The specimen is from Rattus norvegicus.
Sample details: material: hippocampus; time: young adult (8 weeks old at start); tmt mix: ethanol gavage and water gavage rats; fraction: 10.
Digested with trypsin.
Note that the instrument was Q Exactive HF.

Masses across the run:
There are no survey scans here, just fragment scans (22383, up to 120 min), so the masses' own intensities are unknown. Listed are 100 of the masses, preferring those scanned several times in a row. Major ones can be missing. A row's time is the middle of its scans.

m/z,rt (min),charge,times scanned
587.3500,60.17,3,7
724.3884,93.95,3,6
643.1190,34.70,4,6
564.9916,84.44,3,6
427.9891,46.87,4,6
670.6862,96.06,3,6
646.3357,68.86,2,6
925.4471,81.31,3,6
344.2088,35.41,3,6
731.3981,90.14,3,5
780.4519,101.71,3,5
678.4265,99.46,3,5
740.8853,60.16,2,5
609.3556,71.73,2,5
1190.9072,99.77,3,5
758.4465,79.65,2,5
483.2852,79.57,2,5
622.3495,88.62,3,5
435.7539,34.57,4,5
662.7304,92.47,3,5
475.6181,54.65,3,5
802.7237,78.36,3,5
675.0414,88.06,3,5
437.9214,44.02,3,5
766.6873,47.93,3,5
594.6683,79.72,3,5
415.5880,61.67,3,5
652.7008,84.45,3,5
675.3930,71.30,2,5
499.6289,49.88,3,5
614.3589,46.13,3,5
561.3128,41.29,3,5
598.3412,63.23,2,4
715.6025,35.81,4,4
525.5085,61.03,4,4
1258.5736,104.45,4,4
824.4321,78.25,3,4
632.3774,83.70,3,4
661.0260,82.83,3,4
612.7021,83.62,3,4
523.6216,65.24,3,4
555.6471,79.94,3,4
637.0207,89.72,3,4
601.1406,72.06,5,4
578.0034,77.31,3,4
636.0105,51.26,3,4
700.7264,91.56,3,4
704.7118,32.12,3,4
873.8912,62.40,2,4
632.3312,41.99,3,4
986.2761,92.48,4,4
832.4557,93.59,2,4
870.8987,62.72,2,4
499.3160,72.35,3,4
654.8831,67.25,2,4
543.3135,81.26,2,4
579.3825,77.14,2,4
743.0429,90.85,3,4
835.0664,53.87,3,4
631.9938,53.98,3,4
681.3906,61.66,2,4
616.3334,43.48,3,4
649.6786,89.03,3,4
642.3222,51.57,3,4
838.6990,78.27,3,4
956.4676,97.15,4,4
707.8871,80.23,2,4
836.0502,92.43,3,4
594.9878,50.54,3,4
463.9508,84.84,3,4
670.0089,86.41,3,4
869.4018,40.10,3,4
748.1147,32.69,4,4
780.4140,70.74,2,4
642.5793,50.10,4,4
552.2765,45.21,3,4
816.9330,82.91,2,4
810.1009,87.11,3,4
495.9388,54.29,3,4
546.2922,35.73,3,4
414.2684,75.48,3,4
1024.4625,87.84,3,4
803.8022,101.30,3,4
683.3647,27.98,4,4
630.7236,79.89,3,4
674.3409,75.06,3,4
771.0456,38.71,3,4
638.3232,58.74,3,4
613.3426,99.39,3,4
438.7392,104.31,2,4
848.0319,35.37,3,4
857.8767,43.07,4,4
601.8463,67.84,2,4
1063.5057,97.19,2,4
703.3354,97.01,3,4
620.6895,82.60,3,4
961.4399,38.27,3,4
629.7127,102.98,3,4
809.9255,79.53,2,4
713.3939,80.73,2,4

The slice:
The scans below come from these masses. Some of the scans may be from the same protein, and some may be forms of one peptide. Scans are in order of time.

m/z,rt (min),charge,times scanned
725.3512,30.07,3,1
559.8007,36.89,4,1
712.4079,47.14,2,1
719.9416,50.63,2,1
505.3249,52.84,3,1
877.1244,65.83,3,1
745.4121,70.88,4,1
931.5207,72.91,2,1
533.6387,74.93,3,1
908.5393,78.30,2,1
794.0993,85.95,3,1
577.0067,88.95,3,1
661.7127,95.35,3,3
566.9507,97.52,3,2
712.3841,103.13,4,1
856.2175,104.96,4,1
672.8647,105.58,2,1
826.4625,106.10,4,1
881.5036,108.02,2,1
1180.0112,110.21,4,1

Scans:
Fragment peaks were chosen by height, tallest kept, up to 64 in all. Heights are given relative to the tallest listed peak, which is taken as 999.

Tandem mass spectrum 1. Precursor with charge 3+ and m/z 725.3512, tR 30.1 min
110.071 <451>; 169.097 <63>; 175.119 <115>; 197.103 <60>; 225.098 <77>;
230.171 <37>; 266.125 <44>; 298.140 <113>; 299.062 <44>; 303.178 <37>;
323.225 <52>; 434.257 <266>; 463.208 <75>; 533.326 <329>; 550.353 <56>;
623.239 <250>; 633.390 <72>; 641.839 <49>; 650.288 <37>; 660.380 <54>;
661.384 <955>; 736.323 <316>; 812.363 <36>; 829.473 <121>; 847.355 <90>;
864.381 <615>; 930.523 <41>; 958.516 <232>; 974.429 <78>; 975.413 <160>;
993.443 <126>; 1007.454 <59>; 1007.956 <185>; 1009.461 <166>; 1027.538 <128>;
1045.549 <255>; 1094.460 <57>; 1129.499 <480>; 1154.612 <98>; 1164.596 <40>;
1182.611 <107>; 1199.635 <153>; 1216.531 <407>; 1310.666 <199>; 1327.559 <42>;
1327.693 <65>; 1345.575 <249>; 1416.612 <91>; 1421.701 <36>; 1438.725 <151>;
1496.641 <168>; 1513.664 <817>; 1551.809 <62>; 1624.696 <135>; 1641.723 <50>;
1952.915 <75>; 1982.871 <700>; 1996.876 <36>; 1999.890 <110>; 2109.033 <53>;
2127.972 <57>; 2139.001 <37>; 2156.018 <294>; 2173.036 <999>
Interpreted peaks:
mz,ion
175.12,y1
303.18,y2
463.21,y3
623.24,y4
736.32,y5
864.38,y6
1129.50,y8
1216.53,y9
1345.58,y10
1416.61,y11
1513.66,y12
1641.72,y13
434.26,b1
533.33,b2
661.38,b3
829.47,b5
958.52,b6
1045.55,b7
1182.61,b8
1310.67,b9
1438.73,b10
1551.81,b11
847.36,y6-NH3
975.41,y7-NH3
1327.56,y10-H2O
1496.64,y12-NH3
1624.70,y13-NH3
812.36,y13-H2O++
1027.54,b7-H2O
1164.60,b8-H2O
1421.70,b10-NH3
633.39,a3
930.52,a6
1154.61,a8
169.10,int(PA)
197.10,int(SH-CO)
225.10,int(SH)
266.13,int(HQ)
298.14,int(PAE)
650.29,int(PAESHQ)
110.07,Imm-H
Leading candidate: [+304.2071]-EVQPAESHQQLC[+57.0215]C[+57.0215]QR
P(correct): 0.99
Runners-up: none

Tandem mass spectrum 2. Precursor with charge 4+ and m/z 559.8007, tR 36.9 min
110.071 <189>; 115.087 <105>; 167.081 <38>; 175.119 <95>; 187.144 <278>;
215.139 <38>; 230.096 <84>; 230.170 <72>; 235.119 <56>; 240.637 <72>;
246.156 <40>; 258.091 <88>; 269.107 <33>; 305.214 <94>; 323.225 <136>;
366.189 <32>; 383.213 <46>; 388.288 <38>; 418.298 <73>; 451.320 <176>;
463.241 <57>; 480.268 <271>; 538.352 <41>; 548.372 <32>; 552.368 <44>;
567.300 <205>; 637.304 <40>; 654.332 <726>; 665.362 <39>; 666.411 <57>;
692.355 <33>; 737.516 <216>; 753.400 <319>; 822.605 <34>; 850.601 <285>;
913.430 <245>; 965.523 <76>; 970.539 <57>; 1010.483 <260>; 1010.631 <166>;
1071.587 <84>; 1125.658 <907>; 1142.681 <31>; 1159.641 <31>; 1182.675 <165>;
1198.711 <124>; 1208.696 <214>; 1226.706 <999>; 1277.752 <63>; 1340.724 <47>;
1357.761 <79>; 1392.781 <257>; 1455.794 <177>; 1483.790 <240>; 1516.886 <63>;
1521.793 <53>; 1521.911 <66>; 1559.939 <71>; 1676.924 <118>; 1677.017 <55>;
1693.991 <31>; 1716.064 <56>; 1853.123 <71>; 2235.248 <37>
Interpreted peaks:
mz,ion
175.12,y1
246.16,y2
383.21,y3
480.27,y4
240.64,y4++
567.30,y5
654.33,y6
753.40,y7
913.43,y8
1010.48,y9
737.52,b1
850.60,b2
1010.63,b3
1125.66,b4
1226.71,b5
1483.79,b7
366.19,y3-NH3
463.24,y4-NH3
637.30,y6-NH3
1208.70,b5-H2O
822.61,a2
1198.71,a5
1455.79,a7
230.10,int(PC[+57.0215]-CO)
235.12,int(PH)
258.09,int(PC[+57.0215])
110.07,Imm-H
305.21,cleaved tag
Leading candidate: [+304.2071]-K[+304.2071]LC[+57.0215]DTPC[+57.0215]VSSPHAR
P(correct): 0.99
Runners-up: none

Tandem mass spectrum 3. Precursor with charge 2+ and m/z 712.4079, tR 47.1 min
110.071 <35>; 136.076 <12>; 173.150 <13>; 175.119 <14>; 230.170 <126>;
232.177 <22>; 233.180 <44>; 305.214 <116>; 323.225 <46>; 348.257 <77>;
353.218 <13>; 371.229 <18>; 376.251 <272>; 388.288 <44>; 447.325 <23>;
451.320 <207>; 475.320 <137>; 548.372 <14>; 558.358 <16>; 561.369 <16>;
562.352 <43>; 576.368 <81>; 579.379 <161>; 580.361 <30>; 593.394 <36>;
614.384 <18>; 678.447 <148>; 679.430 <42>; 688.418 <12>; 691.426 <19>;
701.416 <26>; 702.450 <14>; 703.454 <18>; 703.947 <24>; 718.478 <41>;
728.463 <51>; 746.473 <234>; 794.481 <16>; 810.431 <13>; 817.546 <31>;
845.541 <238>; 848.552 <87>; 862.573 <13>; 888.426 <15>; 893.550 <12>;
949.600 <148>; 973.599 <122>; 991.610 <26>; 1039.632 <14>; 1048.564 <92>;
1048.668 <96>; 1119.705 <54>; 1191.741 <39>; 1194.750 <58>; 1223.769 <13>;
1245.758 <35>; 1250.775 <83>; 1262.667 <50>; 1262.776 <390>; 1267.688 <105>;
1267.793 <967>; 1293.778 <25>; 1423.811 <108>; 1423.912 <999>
Interpreted peaks:
mz,ion
451.32,y1
614.38,y2
701.42,y3
1048.56,y6
376.25,b1
810.43,b5
348.26,a1
1423.81,p
136.08,Imm-Y
305.21,cleaved tag
Leading candidate: [+304.2071]-APSYSYK[+304.2071]
P(correct): 0.90
Runners-up: none

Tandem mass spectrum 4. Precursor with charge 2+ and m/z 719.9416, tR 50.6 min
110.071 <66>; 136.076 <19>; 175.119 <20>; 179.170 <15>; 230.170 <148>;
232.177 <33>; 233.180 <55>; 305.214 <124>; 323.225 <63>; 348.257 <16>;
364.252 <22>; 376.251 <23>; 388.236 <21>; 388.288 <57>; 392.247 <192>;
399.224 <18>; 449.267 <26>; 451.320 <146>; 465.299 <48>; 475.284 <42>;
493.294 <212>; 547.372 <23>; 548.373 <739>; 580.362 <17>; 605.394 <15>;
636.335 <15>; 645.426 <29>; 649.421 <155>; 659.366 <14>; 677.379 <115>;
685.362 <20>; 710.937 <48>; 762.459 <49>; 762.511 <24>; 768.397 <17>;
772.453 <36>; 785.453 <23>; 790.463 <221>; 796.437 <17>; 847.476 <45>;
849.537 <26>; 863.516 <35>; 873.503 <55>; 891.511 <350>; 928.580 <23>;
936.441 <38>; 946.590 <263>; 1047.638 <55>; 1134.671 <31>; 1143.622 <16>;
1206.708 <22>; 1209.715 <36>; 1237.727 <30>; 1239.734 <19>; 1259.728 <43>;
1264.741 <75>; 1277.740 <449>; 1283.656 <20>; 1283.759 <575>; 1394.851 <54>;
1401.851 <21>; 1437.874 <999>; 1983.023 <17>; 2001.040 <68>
Interpreted peaks:
mz,ion
451.32,y1
548.37,y2
649.42,y3
762.51,y4
849.54,y5
946.59,y6
1047.64,y7
392.25,b1
493.29,b2
677.38,b4
790.46,b5
891.51,b6
928.58,y6-H2O
475.28,b2-H2O
659.37,b4-H2O
772.45,b5-H2O
873.50,b6-H2O
364.25,a1
465.30,a2
863.52,a6
710.94,p-H2O++
399.22,int(TPSL)
305.21,cleaved tag
Leading candidate: [+304.2071]-STPSLTPK[+304.2071]
P(correct): 0.99
Runners-up: none

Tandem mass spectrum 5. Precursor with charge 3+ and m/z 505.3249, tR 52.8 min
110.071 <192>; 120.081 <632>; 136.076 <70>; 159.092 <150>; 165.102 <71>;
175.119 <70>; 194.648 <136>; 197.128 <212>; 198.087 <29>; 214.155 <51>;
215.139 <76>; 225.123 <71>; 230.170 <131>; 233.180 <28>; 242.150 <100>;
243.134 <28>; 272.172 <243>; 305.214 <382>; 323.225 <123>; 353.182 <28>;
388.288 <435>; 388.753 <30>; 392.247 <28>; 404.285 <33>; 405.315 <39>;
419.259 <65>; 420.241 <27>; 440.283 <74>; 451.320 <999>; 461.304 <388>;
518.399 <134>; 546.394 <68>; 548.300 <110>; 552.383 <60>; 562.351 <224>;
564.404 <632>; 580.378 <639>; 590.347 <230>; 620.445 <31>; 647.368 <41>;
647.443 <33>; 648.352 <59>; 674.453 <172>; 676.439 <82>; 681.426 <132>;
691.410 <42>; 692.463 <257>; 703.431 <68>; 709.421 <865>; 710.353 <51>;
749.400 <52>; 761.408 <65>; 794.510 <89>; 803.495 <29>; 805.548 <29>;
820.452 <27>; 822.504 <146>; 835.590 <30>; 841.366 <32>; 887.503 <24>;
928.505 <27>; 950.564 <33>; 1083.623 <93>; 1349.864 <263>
Interpreted peaks:
mz,ion
451.32,y1
564.40,y2
692.46,y3
805.55,y4
580.38,b2
709.42,b3
822.50,b4
950.56,b5
546.39,y2-H2O
674.45,y3-H2O
1349.86,y6-NH3
691.41,b3-H2O
552.38,a2
681.43,a3
794.51,a4
214.16,int(LQ-CO)
215.14,int(EL-CO)
225.12,int(EL-H2O)
242.15,int(LQ)
243.13,int(EL)
562.35,int(K[+304.2071]E)
803.50,int(K[+304.2071]ELQ)
120.08,Imm-F
305.21,cleaved tag
Leading candidate: FK[+304.2071]ELQIK[+304.2071]
P(correct): 0.98
Runners-up: none

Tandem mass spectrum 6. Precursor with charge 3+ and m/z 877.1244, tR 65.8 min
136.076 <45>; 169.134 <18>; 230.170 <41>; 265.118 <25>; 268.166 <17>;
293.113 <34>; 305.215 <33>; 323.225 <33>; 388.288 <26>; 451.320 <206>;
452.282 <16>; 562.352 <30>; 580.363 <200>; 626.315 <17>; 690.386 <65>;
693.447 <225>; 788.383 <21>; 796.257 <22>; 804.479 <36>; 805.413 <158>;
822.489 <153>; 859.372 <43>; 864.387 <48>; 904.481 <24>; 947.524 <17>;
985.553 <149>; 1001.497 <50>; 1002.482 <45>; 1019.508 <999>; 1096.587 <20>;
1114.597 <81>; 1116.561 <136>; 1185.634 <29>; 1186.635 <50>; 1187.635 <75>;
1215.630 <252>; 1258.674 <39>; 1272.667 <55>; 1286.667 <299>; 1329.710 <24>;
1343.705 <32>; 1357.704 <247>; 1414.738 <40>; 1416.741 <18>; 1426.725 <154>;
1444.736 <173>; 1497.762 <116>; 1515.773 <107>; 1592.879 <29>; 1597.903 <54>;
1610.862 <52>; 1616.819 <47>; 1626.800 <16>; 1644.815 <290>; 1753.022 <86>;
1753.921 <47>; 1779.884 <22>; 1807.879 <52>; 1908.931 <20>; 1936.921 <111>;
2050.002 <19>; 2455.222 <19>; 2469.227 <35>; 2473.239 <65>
Interpreted peaks:
mz,ion
451.32,y1
580.36,y2
693.45,y3
822.49,y4
985.55,y5
1114.60,y6
1185.63,y7
1272.67,y8
1343.71,y9
1414.74,y10
1610.86,y12
690.39,b3
805.41,b4
904.48,b5
1019.51,b6
1116.56,b7
1215.63,b8
1286.67,b9
1357.70,b10
1444.74,b11
1515.77,b12
1644.82,b13
1807.88,b14
1936.92,b15
2050.00,b16
562.35,y2-H2O
804.48,y4-H2O
1096.59,y6-H2O
788.38,b4-NH3
1001.50,b6-H2O
1002.48,b6-NH3
1426.73,b11-H2O
1497.76,b12-H2O
1626.80,b13-H2O
1187.64,a8
1258.67,a9
1329.71,a10
1416.74,a11
1616.82,a13
1779.88,a14
1908.93,a15
265.12,int(EY-CO)
268.17,int(PVA)
293.11,int(EY)
136.08,Imm-Y
305.22,cleaved tag
Leading candidate: [+304.2071]-RNDDVDPVAASAEYELEK[+304.2071]
P(correct): 0.99
Runners-up: none

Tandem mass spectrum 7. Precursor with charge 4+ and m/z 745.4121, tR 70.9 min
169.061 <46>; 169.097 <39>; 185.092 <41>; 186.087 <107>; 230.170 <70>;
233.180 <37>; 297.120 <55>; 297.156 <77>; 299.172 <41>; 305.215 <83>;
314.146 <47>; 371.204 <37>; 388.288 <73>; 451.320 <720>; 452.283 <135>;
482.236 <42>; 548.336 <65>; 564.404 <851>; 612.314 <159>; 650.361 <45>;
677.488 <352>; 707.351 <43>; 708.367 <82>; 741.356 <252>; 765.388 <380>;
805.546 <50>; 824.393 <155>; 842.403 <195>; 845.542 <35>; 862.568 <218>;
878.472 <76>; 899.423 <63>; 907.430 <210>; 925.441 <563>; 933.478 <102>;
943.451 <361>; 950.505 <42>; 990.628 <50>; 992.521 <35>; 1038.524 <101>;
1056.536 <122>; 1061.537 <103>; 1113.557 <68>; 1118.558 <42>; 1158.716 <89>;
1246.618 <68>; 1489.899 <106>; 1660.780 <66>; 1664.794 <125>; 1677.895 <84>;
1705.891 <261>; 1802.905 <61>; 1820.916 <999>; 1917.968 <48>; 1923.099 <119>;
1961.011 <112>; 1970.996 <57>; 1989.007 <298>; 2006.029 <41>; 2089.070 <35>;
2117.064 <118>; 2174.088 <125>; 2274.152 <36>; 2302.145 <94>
Interpreted peaks:
mz,ion
451.32,y1
564.40,y2
677.49,y3
805.55,y4
862.57,y5
990.63,y6
1158.72,y8
1923.10,y12
452.28,b1
612.31,b2
741.36,b3
842.40,b4
943.45,b5
1056.54,b6
1113.56,b7
1705.89,b9
1820.92,b10
1917.97,b11
1989.01,b12
2117.06,b13
2174.09,b14
2302.15,b15
845.54,y5-NH3
824.39,b4-H2O
925.44,b5-H2O
1038.52,b6-H2O
1802.91,b10-H2O
1971.00,b12-H2O
1677.90,a9
1961.01,a12
2089.07,a13
2274.15,a15
169.10,int(PA)
186.09,int(QG)
297.16,int(PAQ)
299.17,int(GQL)
314.15,int(QGQ)
482.24,int(PAQGQ)
548.34,int(K[+304.2071]D)
650.36,int(GC[+57.0215]K[+304.2071])
708.37,int(C[+57.0215]K[+304.2071]D)
765.39,int(GC[+57.0215]K[+304.2071]D)
305.22,cleaved tag
Leading candidate: [+304.2071]-FC[+57.0215]ETTIGC[+57.0215]K[+304.2071]DPAQGQLLK[+304.2071]
P(correct): 0.99
Runners-up: none

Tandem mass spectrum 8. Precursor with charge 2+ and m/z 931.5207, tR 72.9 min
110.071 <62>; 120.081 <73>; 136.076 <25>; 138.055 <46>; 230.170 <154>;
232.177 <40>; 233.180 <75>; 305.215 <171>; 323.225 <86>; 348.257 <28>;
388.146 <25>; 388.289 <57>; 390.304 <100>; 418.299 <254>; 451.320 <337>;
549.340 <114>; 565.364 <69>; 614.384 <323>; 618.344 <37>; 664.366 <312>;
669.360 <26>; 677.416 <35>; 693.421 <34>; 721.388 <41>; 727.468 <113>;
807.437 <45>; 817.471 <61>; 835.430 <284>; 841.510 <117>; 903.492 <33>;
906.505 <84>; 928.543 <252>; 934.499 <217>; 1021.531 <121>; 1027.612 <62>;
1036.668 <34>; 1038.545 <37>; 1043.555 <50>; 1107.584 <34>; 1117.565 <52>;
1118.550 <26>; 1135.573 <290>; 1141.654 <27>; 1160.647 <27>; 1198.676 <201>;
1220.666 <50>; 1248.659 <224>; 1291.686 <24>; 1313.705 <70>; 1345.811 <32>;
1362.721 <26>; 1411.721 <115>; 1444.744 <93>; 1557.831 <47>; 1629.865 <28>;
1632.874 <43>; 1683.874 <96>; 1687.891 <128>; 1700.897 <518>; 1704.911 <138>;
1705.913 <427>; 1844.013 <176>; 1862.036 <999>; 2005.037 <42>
Interpreted peaks:
mz,ion
451.32,y1
614.38,y2
727.47,y3
841.51,y4
928.54,y5
1027.61,y6
1141.65,y7
1198.68,y8
1313.71,y9
1444.74,y10
418.30,b1
549.34,b2
664.37,b3
721.39,b4
835.43,b5
934.50,b6
1021.53,b7
1135.57,b8
1248.66,b9
1411.72,b10
1117.57,b8-H2O
1118.55,b8-NH3
390.30,a1
807.44,a5
906.51,a6
1107.58,a8
1220.67,a9
1862.04,p
136.08,Imm-Y
305.22,cleaved tag
Leading candidate: [+304.2071]-LMDGNVSNIYK[+304.2071]
P(correct): 0.99
Runners-up: none

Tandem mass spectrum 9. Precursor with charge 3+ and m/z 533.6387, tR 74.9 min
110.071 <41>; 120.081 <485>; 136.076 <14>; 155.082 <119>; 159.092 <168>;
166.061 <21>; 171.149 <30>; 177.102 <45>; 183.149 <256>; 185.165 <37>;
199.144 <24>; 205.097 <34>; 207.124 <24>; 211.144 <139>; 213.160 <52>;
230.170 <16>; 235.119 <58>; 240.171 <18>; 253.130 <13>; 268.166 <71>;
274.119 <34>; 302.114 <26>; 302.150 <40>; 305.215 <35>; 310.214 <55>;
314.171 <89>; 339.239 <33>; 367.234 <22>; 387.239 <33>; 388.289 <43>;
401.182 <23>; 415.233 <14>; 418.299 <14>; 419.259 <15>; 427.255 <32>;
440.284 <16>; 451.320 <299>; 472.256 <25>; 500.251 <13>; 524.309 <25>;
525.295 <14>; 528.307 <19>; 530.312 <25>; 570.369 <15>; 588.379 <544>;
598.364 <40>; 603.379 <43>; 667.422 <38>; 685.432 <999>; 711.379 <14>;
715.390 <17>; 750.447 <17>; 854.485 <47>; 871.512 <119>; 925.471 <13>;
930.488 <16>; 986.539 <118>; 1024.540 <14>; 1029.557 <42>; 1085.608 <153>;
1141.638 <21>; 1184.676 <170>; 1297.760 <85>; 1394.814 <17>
Interpreted peaks:
mz,ion
451.32,y1
588.38,y2
685.43,y3
871.51,y4
986.54,y5
1085.61,y6
1184.68,y7
1297.76,y8
1394.81,y9
205.10,b2
302.15,b3
415.23,b4
570.37,y2-H2O
667.42,y3-H2O
854.49,y4-NH3
177.10,a2
387.24,a4
155.08,int(GP)
171.15,int(VV-CO)
183.15,int(PL-CO)
185.17,int(LV-CO)
199.14,int(VV)
207.12,int(PH-CO)
211.14,int(PL)
213.16,int(LV)
235.12,int(PH)
268.17,int(GPL)
274.12,int(DW-CO)
302.11,int(DW)
310.21,int(PLV)
314.17,int(VVD)
367.23,int(GPLV)
401.18,int(VDW)
427.26,int(LVVD)
500.25,int(VVDW)
524.31,int(PLVVD)
110.07,Imm-H
120.08,Imm-F
159.09,Imm-W
305.22,cleaved tag
Leading candidate: FGPLVVDWPHK[+304.2071]
P(correct): 0.99
Runners-up: none

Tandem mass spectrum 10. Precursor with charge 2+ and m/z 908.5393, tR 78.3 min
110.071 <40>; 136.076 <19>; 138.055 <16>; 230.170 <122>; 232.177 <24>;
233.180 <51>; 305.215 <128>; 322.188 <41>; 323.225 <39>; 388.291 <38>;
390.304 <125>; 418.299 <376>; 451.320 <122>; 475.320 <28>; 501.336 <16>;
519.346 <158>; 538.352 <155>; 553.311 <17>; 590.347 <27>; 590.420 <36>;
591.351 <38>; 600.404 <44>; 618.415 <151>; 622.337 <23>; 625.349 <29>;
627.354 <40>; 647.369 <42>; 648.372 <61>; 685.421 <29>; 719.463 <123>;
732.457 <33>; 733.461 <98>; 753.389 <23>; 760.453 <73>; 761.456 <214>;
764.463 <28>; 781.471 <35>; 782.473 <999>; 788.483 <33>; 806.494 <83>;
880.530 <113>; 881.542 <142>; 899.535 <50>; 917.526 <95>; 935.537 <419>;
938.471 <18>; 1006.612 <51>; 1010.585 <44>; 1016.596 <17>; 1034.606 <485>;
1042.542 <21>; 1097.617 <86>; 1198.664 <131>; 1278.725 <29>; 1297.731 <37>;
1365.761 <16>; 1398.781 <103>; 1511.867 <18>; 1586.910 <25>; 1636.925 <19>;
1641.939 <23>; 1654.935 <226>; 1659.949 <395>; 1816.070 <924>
Interpreted peaks:
mz,ion
451.32,y1
538.35,y2
685.42,y3
782.47,y4
881.54,y5
1010.59,y6
1097.62,y7
1198.66,y8
1297.73,y9
1398.78,y10
418.30,b1
519.35,b2
618.42,b3
719.46,b4
806.49,b5
935.54,b6
1034.61,b7
1278.73,b9
1365.76,b10
764.46,y4-H2O
501.34,b2-H2O
600.40,b3-H2O
788.48,b5-H2O
917.53,b6-H2O
1016.60,b7-H2O
390.30,a1
590.42,a3
1006.61,a7
899.54,p-H2O++
1816.07,p
305.22,cleaved tag
Leading candidate: [+304.2071]-ITVTSEVPFSK[+304.2071]
P(correct): 0.99
Runners-up: none

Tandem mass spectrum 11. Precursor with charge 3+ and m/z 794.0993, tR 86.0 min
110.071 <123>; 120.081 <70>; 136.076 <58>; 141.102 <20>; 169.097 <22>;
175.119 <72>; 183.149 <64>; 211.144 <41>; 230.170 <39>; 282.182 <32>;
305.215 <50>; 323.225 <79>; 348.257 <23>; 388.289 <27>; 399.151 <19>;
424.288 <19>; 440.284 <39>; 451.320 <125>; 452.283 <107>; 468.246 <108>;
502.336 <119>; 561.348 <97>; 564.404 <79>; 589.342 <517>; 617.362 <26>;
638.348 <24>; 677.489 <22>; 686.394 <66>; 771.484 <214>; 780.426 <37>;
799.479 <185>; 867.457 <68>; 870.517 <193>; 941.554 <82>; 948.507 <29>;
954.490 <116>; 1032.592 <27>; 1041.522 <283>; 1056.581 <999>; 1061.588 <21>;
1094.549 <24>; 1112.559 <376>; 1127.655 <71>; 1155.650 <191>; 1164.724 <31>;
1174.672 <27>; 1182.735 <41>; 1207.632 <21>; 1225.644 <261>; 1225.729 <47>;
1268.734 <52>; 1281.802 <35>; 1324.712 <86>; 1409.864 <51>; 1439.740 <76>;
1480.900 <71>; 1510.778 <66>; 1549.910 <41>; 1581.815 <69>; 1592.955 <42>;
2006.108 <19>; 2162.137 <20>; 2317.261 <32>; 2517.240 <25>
Interpreted peaks:
mz,ion
175.12,y1
502.34,y4
617.36,y5
780.43,y6
867.46,y7
954.49,y8
1041.52,y9
1112.56,y10
1225.64,y11
1324.71,y12
1439.74,y13
1510.78,y14
1581.82,y15
452.28,b1
589.34,b2
686.39,b3
799.48,b4
870.52,b5
941.55,b6
1056.58,b7
1155.65,b8
1268.73,b9
1094.55,y10-H2O
1207.63,y11-H2O
424.29,a1
561.35,a2
771.48,a4
1127.66,a8
183.15,int(PL-CO)
211.14,int(PL)
282.18,int(PLA)
468.25,int(PLAAD)
110.07,Imm-H
120.08,Imm-F
136.08,Imm-Y
305.22,cleaved tag
Leading candidate: [+304.2071]-FHPLAADVLASSSYDLTIR
P(correct): 0.99
Runners-up: none

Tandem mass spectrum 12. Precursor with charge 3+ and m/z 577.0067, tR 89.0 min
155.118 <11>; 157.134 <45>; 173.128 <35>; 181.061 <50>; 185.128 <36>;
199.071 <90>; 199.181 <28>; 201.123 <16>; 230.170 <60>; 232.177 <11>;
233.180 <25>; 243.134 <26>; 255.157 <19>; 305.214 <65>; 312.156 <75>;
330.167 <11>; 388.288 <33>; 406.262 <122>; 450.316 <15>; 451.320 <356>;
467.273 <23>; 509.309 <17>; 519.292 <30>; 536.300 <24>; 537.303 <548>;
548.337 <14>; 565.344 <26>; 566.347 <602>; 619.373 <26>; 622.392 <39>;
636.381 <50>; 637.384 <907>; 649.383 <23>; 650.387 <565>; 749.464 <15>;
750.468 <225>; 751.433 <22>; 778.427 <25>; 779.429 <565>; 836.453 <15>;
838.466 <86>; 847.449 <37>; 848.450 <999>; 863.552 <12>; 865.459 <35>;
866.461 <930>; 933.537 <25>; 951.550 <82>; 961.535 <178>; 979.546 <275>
Interpreted peaks:
mz,ion
451.32,y1
566.35,y2
637.38,y3
750.47,y4
863.55,y5
406.26,b1
537.30,b2
650.39,b3
779.43,b4
866.46,b5
979.55,b6
548.34,y2-H2O
619.37,y3-H2O
519.29,b2-H2O
848.45,b5-H2O
961.54,b6-H2O
509.31,a2
622.39,a3
751.43,a4
838.47,a5
951.55,a6
157.13,int(IA-CO)
173.13,int(SL-CO)
185.13,int(IA)
201.12,int(SL)
243.13,int(LE)
312.16,int(LES-H2O)
330.17,int(LES)
305.21,cleaved tag
Leading candidate: [+304.2071]-TMLESLIADK[+304.2071]
P(correct): 0.99
Runners-up: none

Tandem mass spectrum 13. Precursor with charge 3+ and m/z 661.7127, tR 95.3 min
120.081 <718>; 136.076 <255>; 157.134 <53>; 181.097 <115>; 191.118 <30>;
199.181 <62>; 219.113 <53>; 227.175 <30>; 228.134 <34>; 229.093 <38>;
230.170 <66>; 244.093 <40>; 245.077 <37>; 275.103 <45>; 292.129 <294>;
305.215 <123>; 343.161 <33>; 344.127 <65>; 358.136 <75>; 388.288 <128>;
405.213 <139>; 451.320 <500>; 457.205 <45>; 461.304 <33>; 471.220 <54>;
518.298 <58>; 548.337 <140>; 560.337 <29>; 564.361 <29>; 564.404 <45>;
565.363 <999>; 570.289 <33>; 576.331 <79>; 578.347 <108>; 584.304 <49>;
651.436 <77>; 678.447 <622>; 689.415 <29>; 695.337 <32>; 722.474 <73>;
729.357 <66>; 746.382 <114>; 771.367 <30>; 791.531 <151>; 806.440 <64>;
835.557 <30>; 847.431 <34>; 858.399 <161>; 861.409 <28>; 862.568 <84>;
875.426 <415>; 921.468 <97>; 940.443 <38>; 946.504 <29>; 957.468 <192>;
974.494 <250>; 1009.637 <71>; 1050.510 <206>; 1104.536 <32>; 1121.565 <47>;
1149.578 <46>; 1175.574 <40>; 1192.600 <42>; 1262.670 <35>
Interpreted peaks:
mz,ion
451.32,y1
565.36,y2
678.45,y3
791.53,y4
862.57,y5
1009.64,y6
292.13,b2
405.21,b3
518.30,b4
746.38,b6
875.43,b7
974.49,b8
1121.57,b9
1192.60,b10
548.34,y2-NH3
275.10,b2-NH3
729.36,b6-NH3
858.40,b7-NH3
957.47,b8-NH3
1104.54,b9-NH3
1175.57,b10-NH3
847.43,a7
946.50,a8
191.12,int(FA-CO)
199.18,int(IL-CO)
219.11,int(FA)
227.18,int(IL)
228.13,int(LN)
229.09,int(NN)
244.09,int(NE)
343.16,int(NEV)
358.14,int(NNE)
457.21,int(NNEV)
471.22,int(LNNE)
120.08,Imm-F
136.08,Imm-Y
305.22,cleaved tag
Leading candidate: YQILNNEVFAILNK[+304.2071]
P(correct): 0.99
Runners-up: none

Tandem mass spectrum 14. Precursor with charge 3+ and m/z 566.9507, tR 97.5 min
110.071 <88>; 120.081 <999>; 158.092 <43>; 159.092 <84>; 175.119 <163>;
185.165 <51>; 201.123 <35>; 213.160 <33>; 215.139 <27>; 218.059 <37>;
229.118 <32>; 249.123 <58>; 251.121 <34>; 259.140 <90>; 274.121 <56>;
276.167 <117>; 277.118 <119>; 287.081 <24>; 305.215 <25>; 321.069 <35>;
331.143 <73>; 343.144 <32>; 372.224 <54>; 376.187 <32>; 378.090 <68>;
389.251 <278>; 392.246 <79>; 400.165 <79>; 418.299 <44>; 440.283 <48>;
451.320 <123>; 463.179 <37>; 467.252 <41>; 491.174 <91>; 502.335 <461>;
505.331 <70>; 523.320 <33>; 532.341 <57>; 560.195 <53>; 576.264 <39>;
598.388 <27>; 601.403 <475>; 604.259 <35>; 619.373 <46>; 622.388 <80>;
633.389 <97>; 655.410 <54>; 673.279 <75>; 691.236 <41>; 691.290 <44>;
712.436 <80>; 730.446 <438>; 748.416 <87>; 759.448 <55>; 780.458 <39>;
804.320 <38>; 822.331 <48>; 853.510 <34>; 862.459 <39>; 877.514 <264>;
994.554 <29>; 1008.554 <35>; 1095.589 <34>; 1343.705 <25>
Interpreted peaks:
mz,ion
175.12,y1
276.17,y2
389.25,y3
502.34,y4
601.40,y5
730.45,y6
877.51,y7
1008.55,y8
1095.59,y9
274.12,b2
491.17,b4
604.26,b5
691.29,b6
822.33,b7
158.09,y1-NH3
259.14,y2-NH3
372.22,y3-NH3
712.44,y6-H2O
673.28,b6-H2O
804.32,b7-H2O
463.18,a4
576.26,a5
185.17,int(VI-CO)
201.12,int(LS)
213.16,int(VI)
215.14,int(LT)
218.06,int(C[+57.0215]G)
229.12,int(EV)
249.12,int(FE-CO)
277.12,int(FE)
321.07,int(C[+57.0215]C[+57.0215])
331.14,int(C[+57.0215]GL)
376.19,int(FEV)
378.09,int(C[+57.0215]C[+57.0215]G)
120.08,Imm-F
Leading candidate: LC[+57.0215]C[+57.0215]GLSMFEVILTR
P(correct): 0.99
Runners-up: none

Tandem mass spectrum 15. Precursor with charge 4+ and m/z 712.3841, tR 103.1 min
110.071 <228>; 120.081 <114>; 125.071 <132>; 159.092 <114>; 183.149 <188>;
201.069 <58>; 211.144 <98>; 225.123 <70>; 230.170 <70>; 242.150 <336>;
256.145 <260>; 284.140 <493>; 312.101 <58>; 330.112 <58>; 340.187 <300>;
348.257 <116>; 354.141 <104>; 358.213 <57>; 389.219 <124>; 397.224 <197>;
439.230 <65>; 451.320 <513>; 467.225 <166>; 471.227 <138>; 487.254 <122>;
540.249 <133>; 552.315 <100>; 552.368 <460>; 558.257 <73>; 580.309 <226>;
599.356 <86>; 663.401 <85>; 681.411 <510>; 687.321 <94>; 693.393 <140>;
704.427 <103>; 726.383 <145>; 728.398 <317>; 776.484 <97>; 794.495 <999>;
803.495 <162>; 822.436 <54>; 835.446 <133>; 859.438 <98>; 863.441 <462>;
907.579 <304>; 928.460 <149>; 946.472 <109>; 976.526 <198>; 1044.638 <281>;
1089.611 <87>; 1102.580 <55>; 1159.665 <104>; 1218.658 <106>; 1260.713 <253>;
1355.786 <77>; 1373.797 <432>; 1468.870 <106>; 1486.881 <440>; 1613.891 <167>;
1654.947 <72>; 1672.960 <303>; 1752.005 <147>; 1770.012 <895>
Interpreted peaks:
mz,ion
451.32,y1
552.37,y2
681.41,y3
794.50,y4
907.58,y5
1044.64,y6
1159.67,y7
1260.71,y8
1373.80,y9
1486.88,y10
1672.96,y11
1770.01,y12
242.15,b2
389.22,b3
599.36,b5
728.40,b6
859.44,b7
946.47,b8
663.40,y3-H2O
776.48,y4-H2O
1355.79,y9-H2O
1468.87,y10-H2O
1654.95,y11-H2O
1752.01,y12-H2O
225.12,b2-NH3
928.46,b8-H2O
183.15,int(PI-CO)
211.14,int(PI)
256.15,int(PW-CO)
284.14,int(PW)
340.19,int(PIE)
354.14,int(TDH)
358.21,int(FPI)
397.22,int(PWI)
467.23,int(LTDH)
471.23,int(PIEM)
487.25,int(FPIE)
558.26,int(PIEMS)
726.38,int(PWILTD)
110.07,Imm-H
120.08,Imm-F
159.09,Imm-W
Leading candidate: IQFPIEMSMPWILTDHILETK[+304.2071]
P(correct): 0.99
Runners-up: none

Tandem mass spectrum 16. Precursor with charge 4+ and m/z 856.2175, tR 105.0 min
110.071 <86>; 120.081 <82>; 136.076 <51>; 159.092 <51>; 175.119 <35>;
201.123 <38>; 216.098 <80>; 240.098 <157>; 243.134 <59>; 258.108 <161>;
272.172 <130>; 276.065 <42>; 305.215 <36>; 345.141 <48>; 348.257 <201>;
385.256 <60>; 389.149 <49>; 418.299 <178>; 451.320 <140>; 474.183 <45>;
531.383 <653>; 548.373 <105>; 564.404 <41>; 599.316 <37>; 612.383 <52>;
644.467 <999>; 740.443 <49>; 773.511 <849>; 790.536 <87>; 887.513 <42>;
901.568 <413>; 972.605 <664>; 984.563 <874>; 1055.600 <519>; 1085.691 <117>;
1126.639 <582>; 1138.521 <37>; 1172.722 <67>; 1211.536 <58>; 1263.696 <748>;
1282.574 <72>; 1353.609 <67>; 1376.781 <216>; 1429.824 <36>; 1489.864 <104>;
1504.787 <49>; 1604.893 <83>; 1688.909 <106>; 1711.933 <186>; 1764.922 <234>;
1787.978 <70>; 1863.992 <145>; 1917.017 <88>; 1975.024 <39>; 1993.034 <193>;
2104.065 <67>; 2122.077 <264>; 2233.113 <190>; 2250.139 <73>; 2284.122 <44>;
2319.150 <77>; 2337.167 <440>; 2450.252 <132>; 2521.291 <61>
Interpreted peaks:
mz,ion
175.12,y1
272.17,y2
385.26,y3
612.38,y5
740.44,y6
887.51,y7
984.56,y8
1055.60,y9
1126.64,y10
1263.70,y11
1376.78,y12
1489.86,y13
1604.89,y14
1764.92,y15
1863.99,y16
1993.03,y17
2122.08,y18
2250.14,y19
2337.17,y20
2450.25,y21
2521.29,y22
418.30,b1
531.38,b2
644.47,b3
773.51,b4
901.57,b5
972.61,b6
1085.69,b7
1172.72,b8
1429.82,b10
1975.02,y17-H2O
2104.07,y18-H2O
2233.11,y19-NH3
2319.15,y20-H2O
201.12,int(LS)
216.10,int(SQ)
240.10,int(EQ-H2O)
243.13,int(IE)
258.11,int(EQ)
276.07,int(C[+57.0215]D)
345.14,int(SQE)
389.15,int(EVC[+57.0215])
474.18,int(SQEE)
110.07,Imm-H
120.08,Imm-F
305.22,cleaved tag
Leading candidate: [+304.2071]-LLIEQALSQEEVC[+57.0215]DLLHAAPFQNILPR
P(correct): 0.99
Runners-up: none

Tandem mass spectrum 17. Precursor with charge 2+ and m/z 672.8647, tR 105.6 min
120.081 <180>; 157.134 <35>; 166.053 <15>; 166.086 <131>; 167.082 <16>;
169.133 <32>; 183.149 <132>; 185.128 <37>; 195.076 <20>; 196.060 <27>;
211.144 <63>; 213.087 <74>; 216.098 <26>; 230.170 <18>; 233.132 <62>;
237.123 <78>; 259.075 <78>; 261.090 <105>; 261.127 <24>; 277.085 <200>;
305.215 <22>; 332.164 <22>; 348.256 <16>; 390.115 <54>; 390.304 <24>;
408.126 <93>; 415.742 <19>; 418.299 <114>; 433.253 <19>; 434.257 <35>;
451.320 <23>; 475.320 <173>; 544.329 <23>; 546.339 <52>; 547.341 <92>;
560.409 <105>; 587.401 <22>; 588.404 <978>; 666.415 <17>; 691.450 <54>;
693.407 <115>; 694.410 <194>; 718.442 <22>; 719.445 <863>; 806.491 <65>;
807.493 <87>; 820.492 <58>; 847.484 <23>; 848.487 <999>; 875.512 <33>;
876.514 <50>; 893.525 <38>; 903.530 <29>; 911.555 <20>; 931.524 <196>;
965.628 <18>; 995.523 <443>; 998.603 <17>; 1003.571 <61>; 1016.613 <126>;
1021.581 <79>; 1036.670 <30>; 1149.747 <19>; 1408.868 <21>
Interpreted peaks:
mz,ion
166.09,y1
237.12,y2
418.30,b1
475.32,b2
588.40,b3
719.45,b4
848.49,b5
995.52,b6
931.52,b6-CH4SO
390.30,a1
560.41,a3
691.45,a4
820.49,a5
157.13,int(IA-CO)
185.13,int(IA)
233.13,int(M[+15.9949]I-CO)
259.08,int(EM[+15.9949]-H2O)
261.09,int(ME)
261.13,int(M[+15.9949]I)
277.09,int(EM[+15.9949])
332.16,int(M[+15.9949]IA)
390.12,int(MEM[+15.9949]-H2O)
408.13,int(MEM[+15.9949])
120.08,Imm-F
305.22,cleaved tag
Leading candidate: [+304.2071]-LGLMEM[+15.9949]IAF
P(correct): 0.99
Runners-up: none

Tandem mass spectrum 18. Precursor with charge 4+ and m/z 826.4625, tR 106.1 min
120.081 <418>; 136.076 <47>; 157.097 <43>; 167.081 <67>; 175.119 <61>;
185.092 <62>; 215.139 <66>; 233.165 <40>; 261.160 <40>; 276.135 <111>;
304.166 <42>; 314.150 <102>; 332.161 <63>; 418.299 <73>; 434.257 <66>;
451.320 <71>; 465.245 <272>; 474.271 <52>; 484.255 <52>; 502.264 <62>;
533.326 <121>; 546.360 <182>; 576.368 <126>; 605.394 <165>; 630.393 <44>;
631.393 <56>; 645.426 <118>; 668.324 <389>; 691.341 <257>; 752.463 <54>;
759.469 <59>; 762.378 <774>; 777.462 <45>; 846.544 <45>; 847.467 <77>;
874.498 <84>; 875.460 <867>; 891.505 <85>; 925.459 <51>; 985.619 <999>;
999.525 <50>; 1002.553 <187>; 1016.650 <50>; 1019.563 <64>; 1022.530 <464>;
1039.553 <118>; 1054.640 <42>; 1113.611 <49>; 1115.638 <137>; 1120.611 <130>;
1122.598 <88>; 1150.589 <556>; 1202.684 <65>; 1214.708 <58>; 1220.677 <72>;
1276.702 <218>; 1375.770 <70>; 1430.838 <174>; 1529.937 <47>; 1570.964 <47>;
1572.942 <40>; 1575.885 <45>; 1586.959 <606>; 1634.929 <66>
Interpreted peaks:
mz,ion
175.12,y1
630.39,y6
777.46,y7
891.51,y8
1019.56,y9
1120.61,y10
1276.70,y12
1375.77,y13
1575.89,y15
418.30,b1
546.36,b2
645.43,b3
759.47,b4
874.50,b5
1002.55,b6
1115.64,b7
1214.71,b8
120.08,Imm-F
Leading candidate: [+304.2071]-IQVNDQIVEVDGISLVGVTQNFAATVLR
P(correct): 0.99
Runners-up: none

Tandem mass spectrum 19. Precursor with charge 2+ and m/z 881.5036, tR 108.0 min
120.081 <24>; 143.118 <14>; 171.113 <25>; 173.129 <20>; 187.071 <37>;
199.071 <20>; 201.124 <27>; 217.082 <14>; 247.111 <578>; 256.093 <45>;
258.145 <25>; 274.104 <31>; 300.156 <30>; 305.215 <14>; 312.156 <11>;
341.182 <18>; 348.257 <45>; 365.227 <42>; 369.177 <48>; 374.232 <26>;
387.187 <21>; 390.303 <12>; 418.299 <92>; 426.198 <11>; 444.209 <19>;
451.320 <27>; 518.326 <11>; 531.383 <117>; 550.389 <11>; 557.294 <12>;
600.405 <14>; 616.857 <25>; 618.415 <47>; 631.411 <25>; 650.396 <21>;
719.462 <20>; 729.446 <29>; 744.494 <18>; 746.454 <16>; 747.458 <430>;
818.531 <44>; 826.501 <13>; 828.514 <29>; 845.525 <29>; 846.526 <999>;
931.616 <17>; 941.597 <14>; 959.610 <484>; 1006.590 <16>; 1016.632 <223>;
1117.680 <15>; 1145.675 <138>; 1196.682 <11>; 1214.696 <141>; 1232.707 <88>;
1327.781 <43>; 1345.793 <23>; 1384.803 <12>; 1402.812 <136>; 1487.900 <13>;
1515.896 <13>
Interpreted peaks:
mz,ion
247.11,y2
418.30,b1
531.38,b2
618.42,b3
747.46,b4
846.53,b5
959.61,b6
1016.63,b7
1145.68,b8
1232.71,b9
1345.79,b10
1402.81,b11
1515.90,b12
600.41,b3-H2O
729.45,b4-H2O
828.51,b5-H2O
941.60,b6-H2O
1214.70,b9-H2O
1327.78,b10-H2O
1384.80,b11-H2O
390.30,a1
719.46,a4
818.53,a5
931.62,a6
1117.68,a8
1487.90,a12
143.12,int(IG-CO)
171.11,int(IG)
173.13,int(IS-CO)
187.07,int(GE)
199.07,int(SE-H2O)
201.12,int(IS)
217.08,int(SE)
256.09,int(GES-H2O)
258.15,int(SLG)
274.10,int(GES)
300.16,int(IGE)
387.19,int(IGES)
305.22,cleaved tag
Leading candidate: [+304.2071]-LISEVIGESLGIPM
P(correct): 0.99
Runners-up: none

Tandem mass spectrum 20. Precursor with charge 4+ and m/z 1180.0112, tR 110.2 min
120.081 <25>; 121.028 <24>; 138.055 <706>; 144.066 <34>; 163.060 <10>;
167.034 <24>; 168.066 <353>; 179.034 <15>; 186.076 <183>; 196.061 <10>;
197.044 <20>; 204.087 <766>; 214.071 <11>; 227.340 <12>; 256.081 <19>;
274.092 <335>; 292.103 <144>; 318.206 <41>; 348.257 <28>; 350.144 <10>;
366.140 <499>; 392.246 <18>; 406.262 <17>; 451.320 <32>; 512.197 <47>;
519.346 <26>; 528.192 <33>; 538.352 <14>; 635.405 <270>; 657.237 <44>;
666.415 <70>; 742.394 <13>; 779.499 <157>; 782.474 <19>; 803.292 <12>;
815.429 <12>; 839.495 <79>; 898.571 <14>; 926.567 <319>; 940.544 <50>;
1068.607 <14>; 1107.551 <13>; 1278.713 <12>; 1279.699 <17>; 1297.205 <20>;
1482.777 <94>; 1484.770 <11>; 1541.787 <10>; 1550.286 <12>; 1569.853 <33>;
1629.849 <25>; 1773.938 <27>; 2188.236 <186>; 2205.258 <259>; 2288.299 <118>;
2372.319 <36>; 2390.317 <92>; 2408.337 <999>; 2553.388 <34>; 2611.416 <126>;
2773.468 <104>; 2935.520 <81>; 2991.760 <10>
Interpreted peaks: nothing assigned
Leading candidate: none found

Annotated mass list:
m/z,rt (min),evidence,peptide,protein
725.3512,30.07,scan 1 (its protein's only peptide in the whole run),[+304.2071]-EVQPAESHQQLC[+57.0215]C[+57.0215]QR,Snx32 (rests on one peptide)
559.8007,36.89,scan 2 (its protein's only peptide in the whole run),[+304.2071]-K[+304.2071]LC[+57.0215]DTPC[+57.0215]VSSPHAR,Cspg5 (rests on one peptide)
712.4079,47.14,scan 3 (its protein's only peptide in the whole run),[+304.2071]-APSYSYK[+304.2071],Mcf2l (rests on one peptide)
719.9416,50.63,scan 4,[+304.2071]-STPSLTPK[+304.2071],Cpeb2
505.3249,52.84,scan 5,FK[+304.2071]ELQIK[+304.2071],Ppp1r9a (or a close relative)
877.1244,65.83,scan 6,[+304.2071]-RNDDVDPVAASAEYELEK[+304.2071],Ppp1r9a
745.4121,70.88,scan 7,[+304.2071]-FC[+57.0215]ETTIGC[+57.0215]K[+304.2071]DPAQGQLLK[+304.2071],Gpd1
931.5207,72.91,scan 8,[+304.2071]-LMDGNVSNIYK[+304.2071],Cyfip2
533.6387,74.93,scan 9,FGPLVVDWPHK[+304.2071],Cpeb2
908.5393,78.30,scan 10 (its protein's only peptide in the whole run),[+304.2071]-ITVTSEVPFSK[+304.2071],Large ribosomal subunit protein eL22 (A6IAZ5) (rests on one peptide)
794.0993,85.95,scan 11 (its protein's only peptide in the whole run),[+304.2071]-FHPLAADVLASSSYDLTIR,Coro7 (rests on one peptide)
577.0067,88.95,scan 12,[+304.2071]-TMLESLIADK[+304.2071],Cyfip2
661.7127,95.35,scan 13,YQILNNEVFAILNK[+304.2071],Cyfip2
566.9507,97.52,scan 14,LC[+57.0215]C[+57.0215]GLSMFEVILTR,Cyfip2
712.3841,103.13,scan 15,IQFPIEMSMPWILTDHILETK[+304.2071],Cyfip2
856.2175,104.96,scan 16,[+304.2071]-LLIEQALSQEEVC[+57.0215]DLLHAAPFQNILPR,Cyfip2
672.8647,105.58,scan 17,[+304.2071]-LGLMEM[+15.9949]IAF,Gpd1
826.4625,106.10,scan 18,[+304.2071]-IQVNDQIVEVDGISLVGVTQNFAATVLR,Ppp1r9a
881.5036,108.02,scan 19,[+304.2071]-LISEVIGESLGIPM,Gpd1
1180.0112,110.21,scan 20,not assigned,-

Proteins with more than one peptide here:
- Scans 4 and 9: 2 peptides of Cytoplasmic polyadenylation element binding protein 2 (Cpeb2, A0ABK0LST5). These scans cover residues 608-615 and 802-812 of its 1036 residues.
- Scans 5, 6 and 18: 3 peptides of Neurabin-1 (Ppp1r9a, O35867). These scans cover residues 479-496, 552-579 and 681-687 of its 1095 residues. 1 of the peptides could also come from a close relative.
- Scans 7, 17 and 19: 3 peptides of Glycerol-3-phosphate dehydrogenase [NAD(+)], cytoplasmic (Gpd1, O35077). These scans cover residues 131-144, 161-178 and 230-238 of its 349 residues.
- Scans 8, 12, 13, 14, 15 and 16: 6 peptides of Cytoplasmic FMR1-interacting protein (Cyfip2, A0A0G2JT63). These scans cover residues 273-283, 588-597, 660-680, 1032-1058, 1110-1123 and 1235-1248 of its 1278 residues.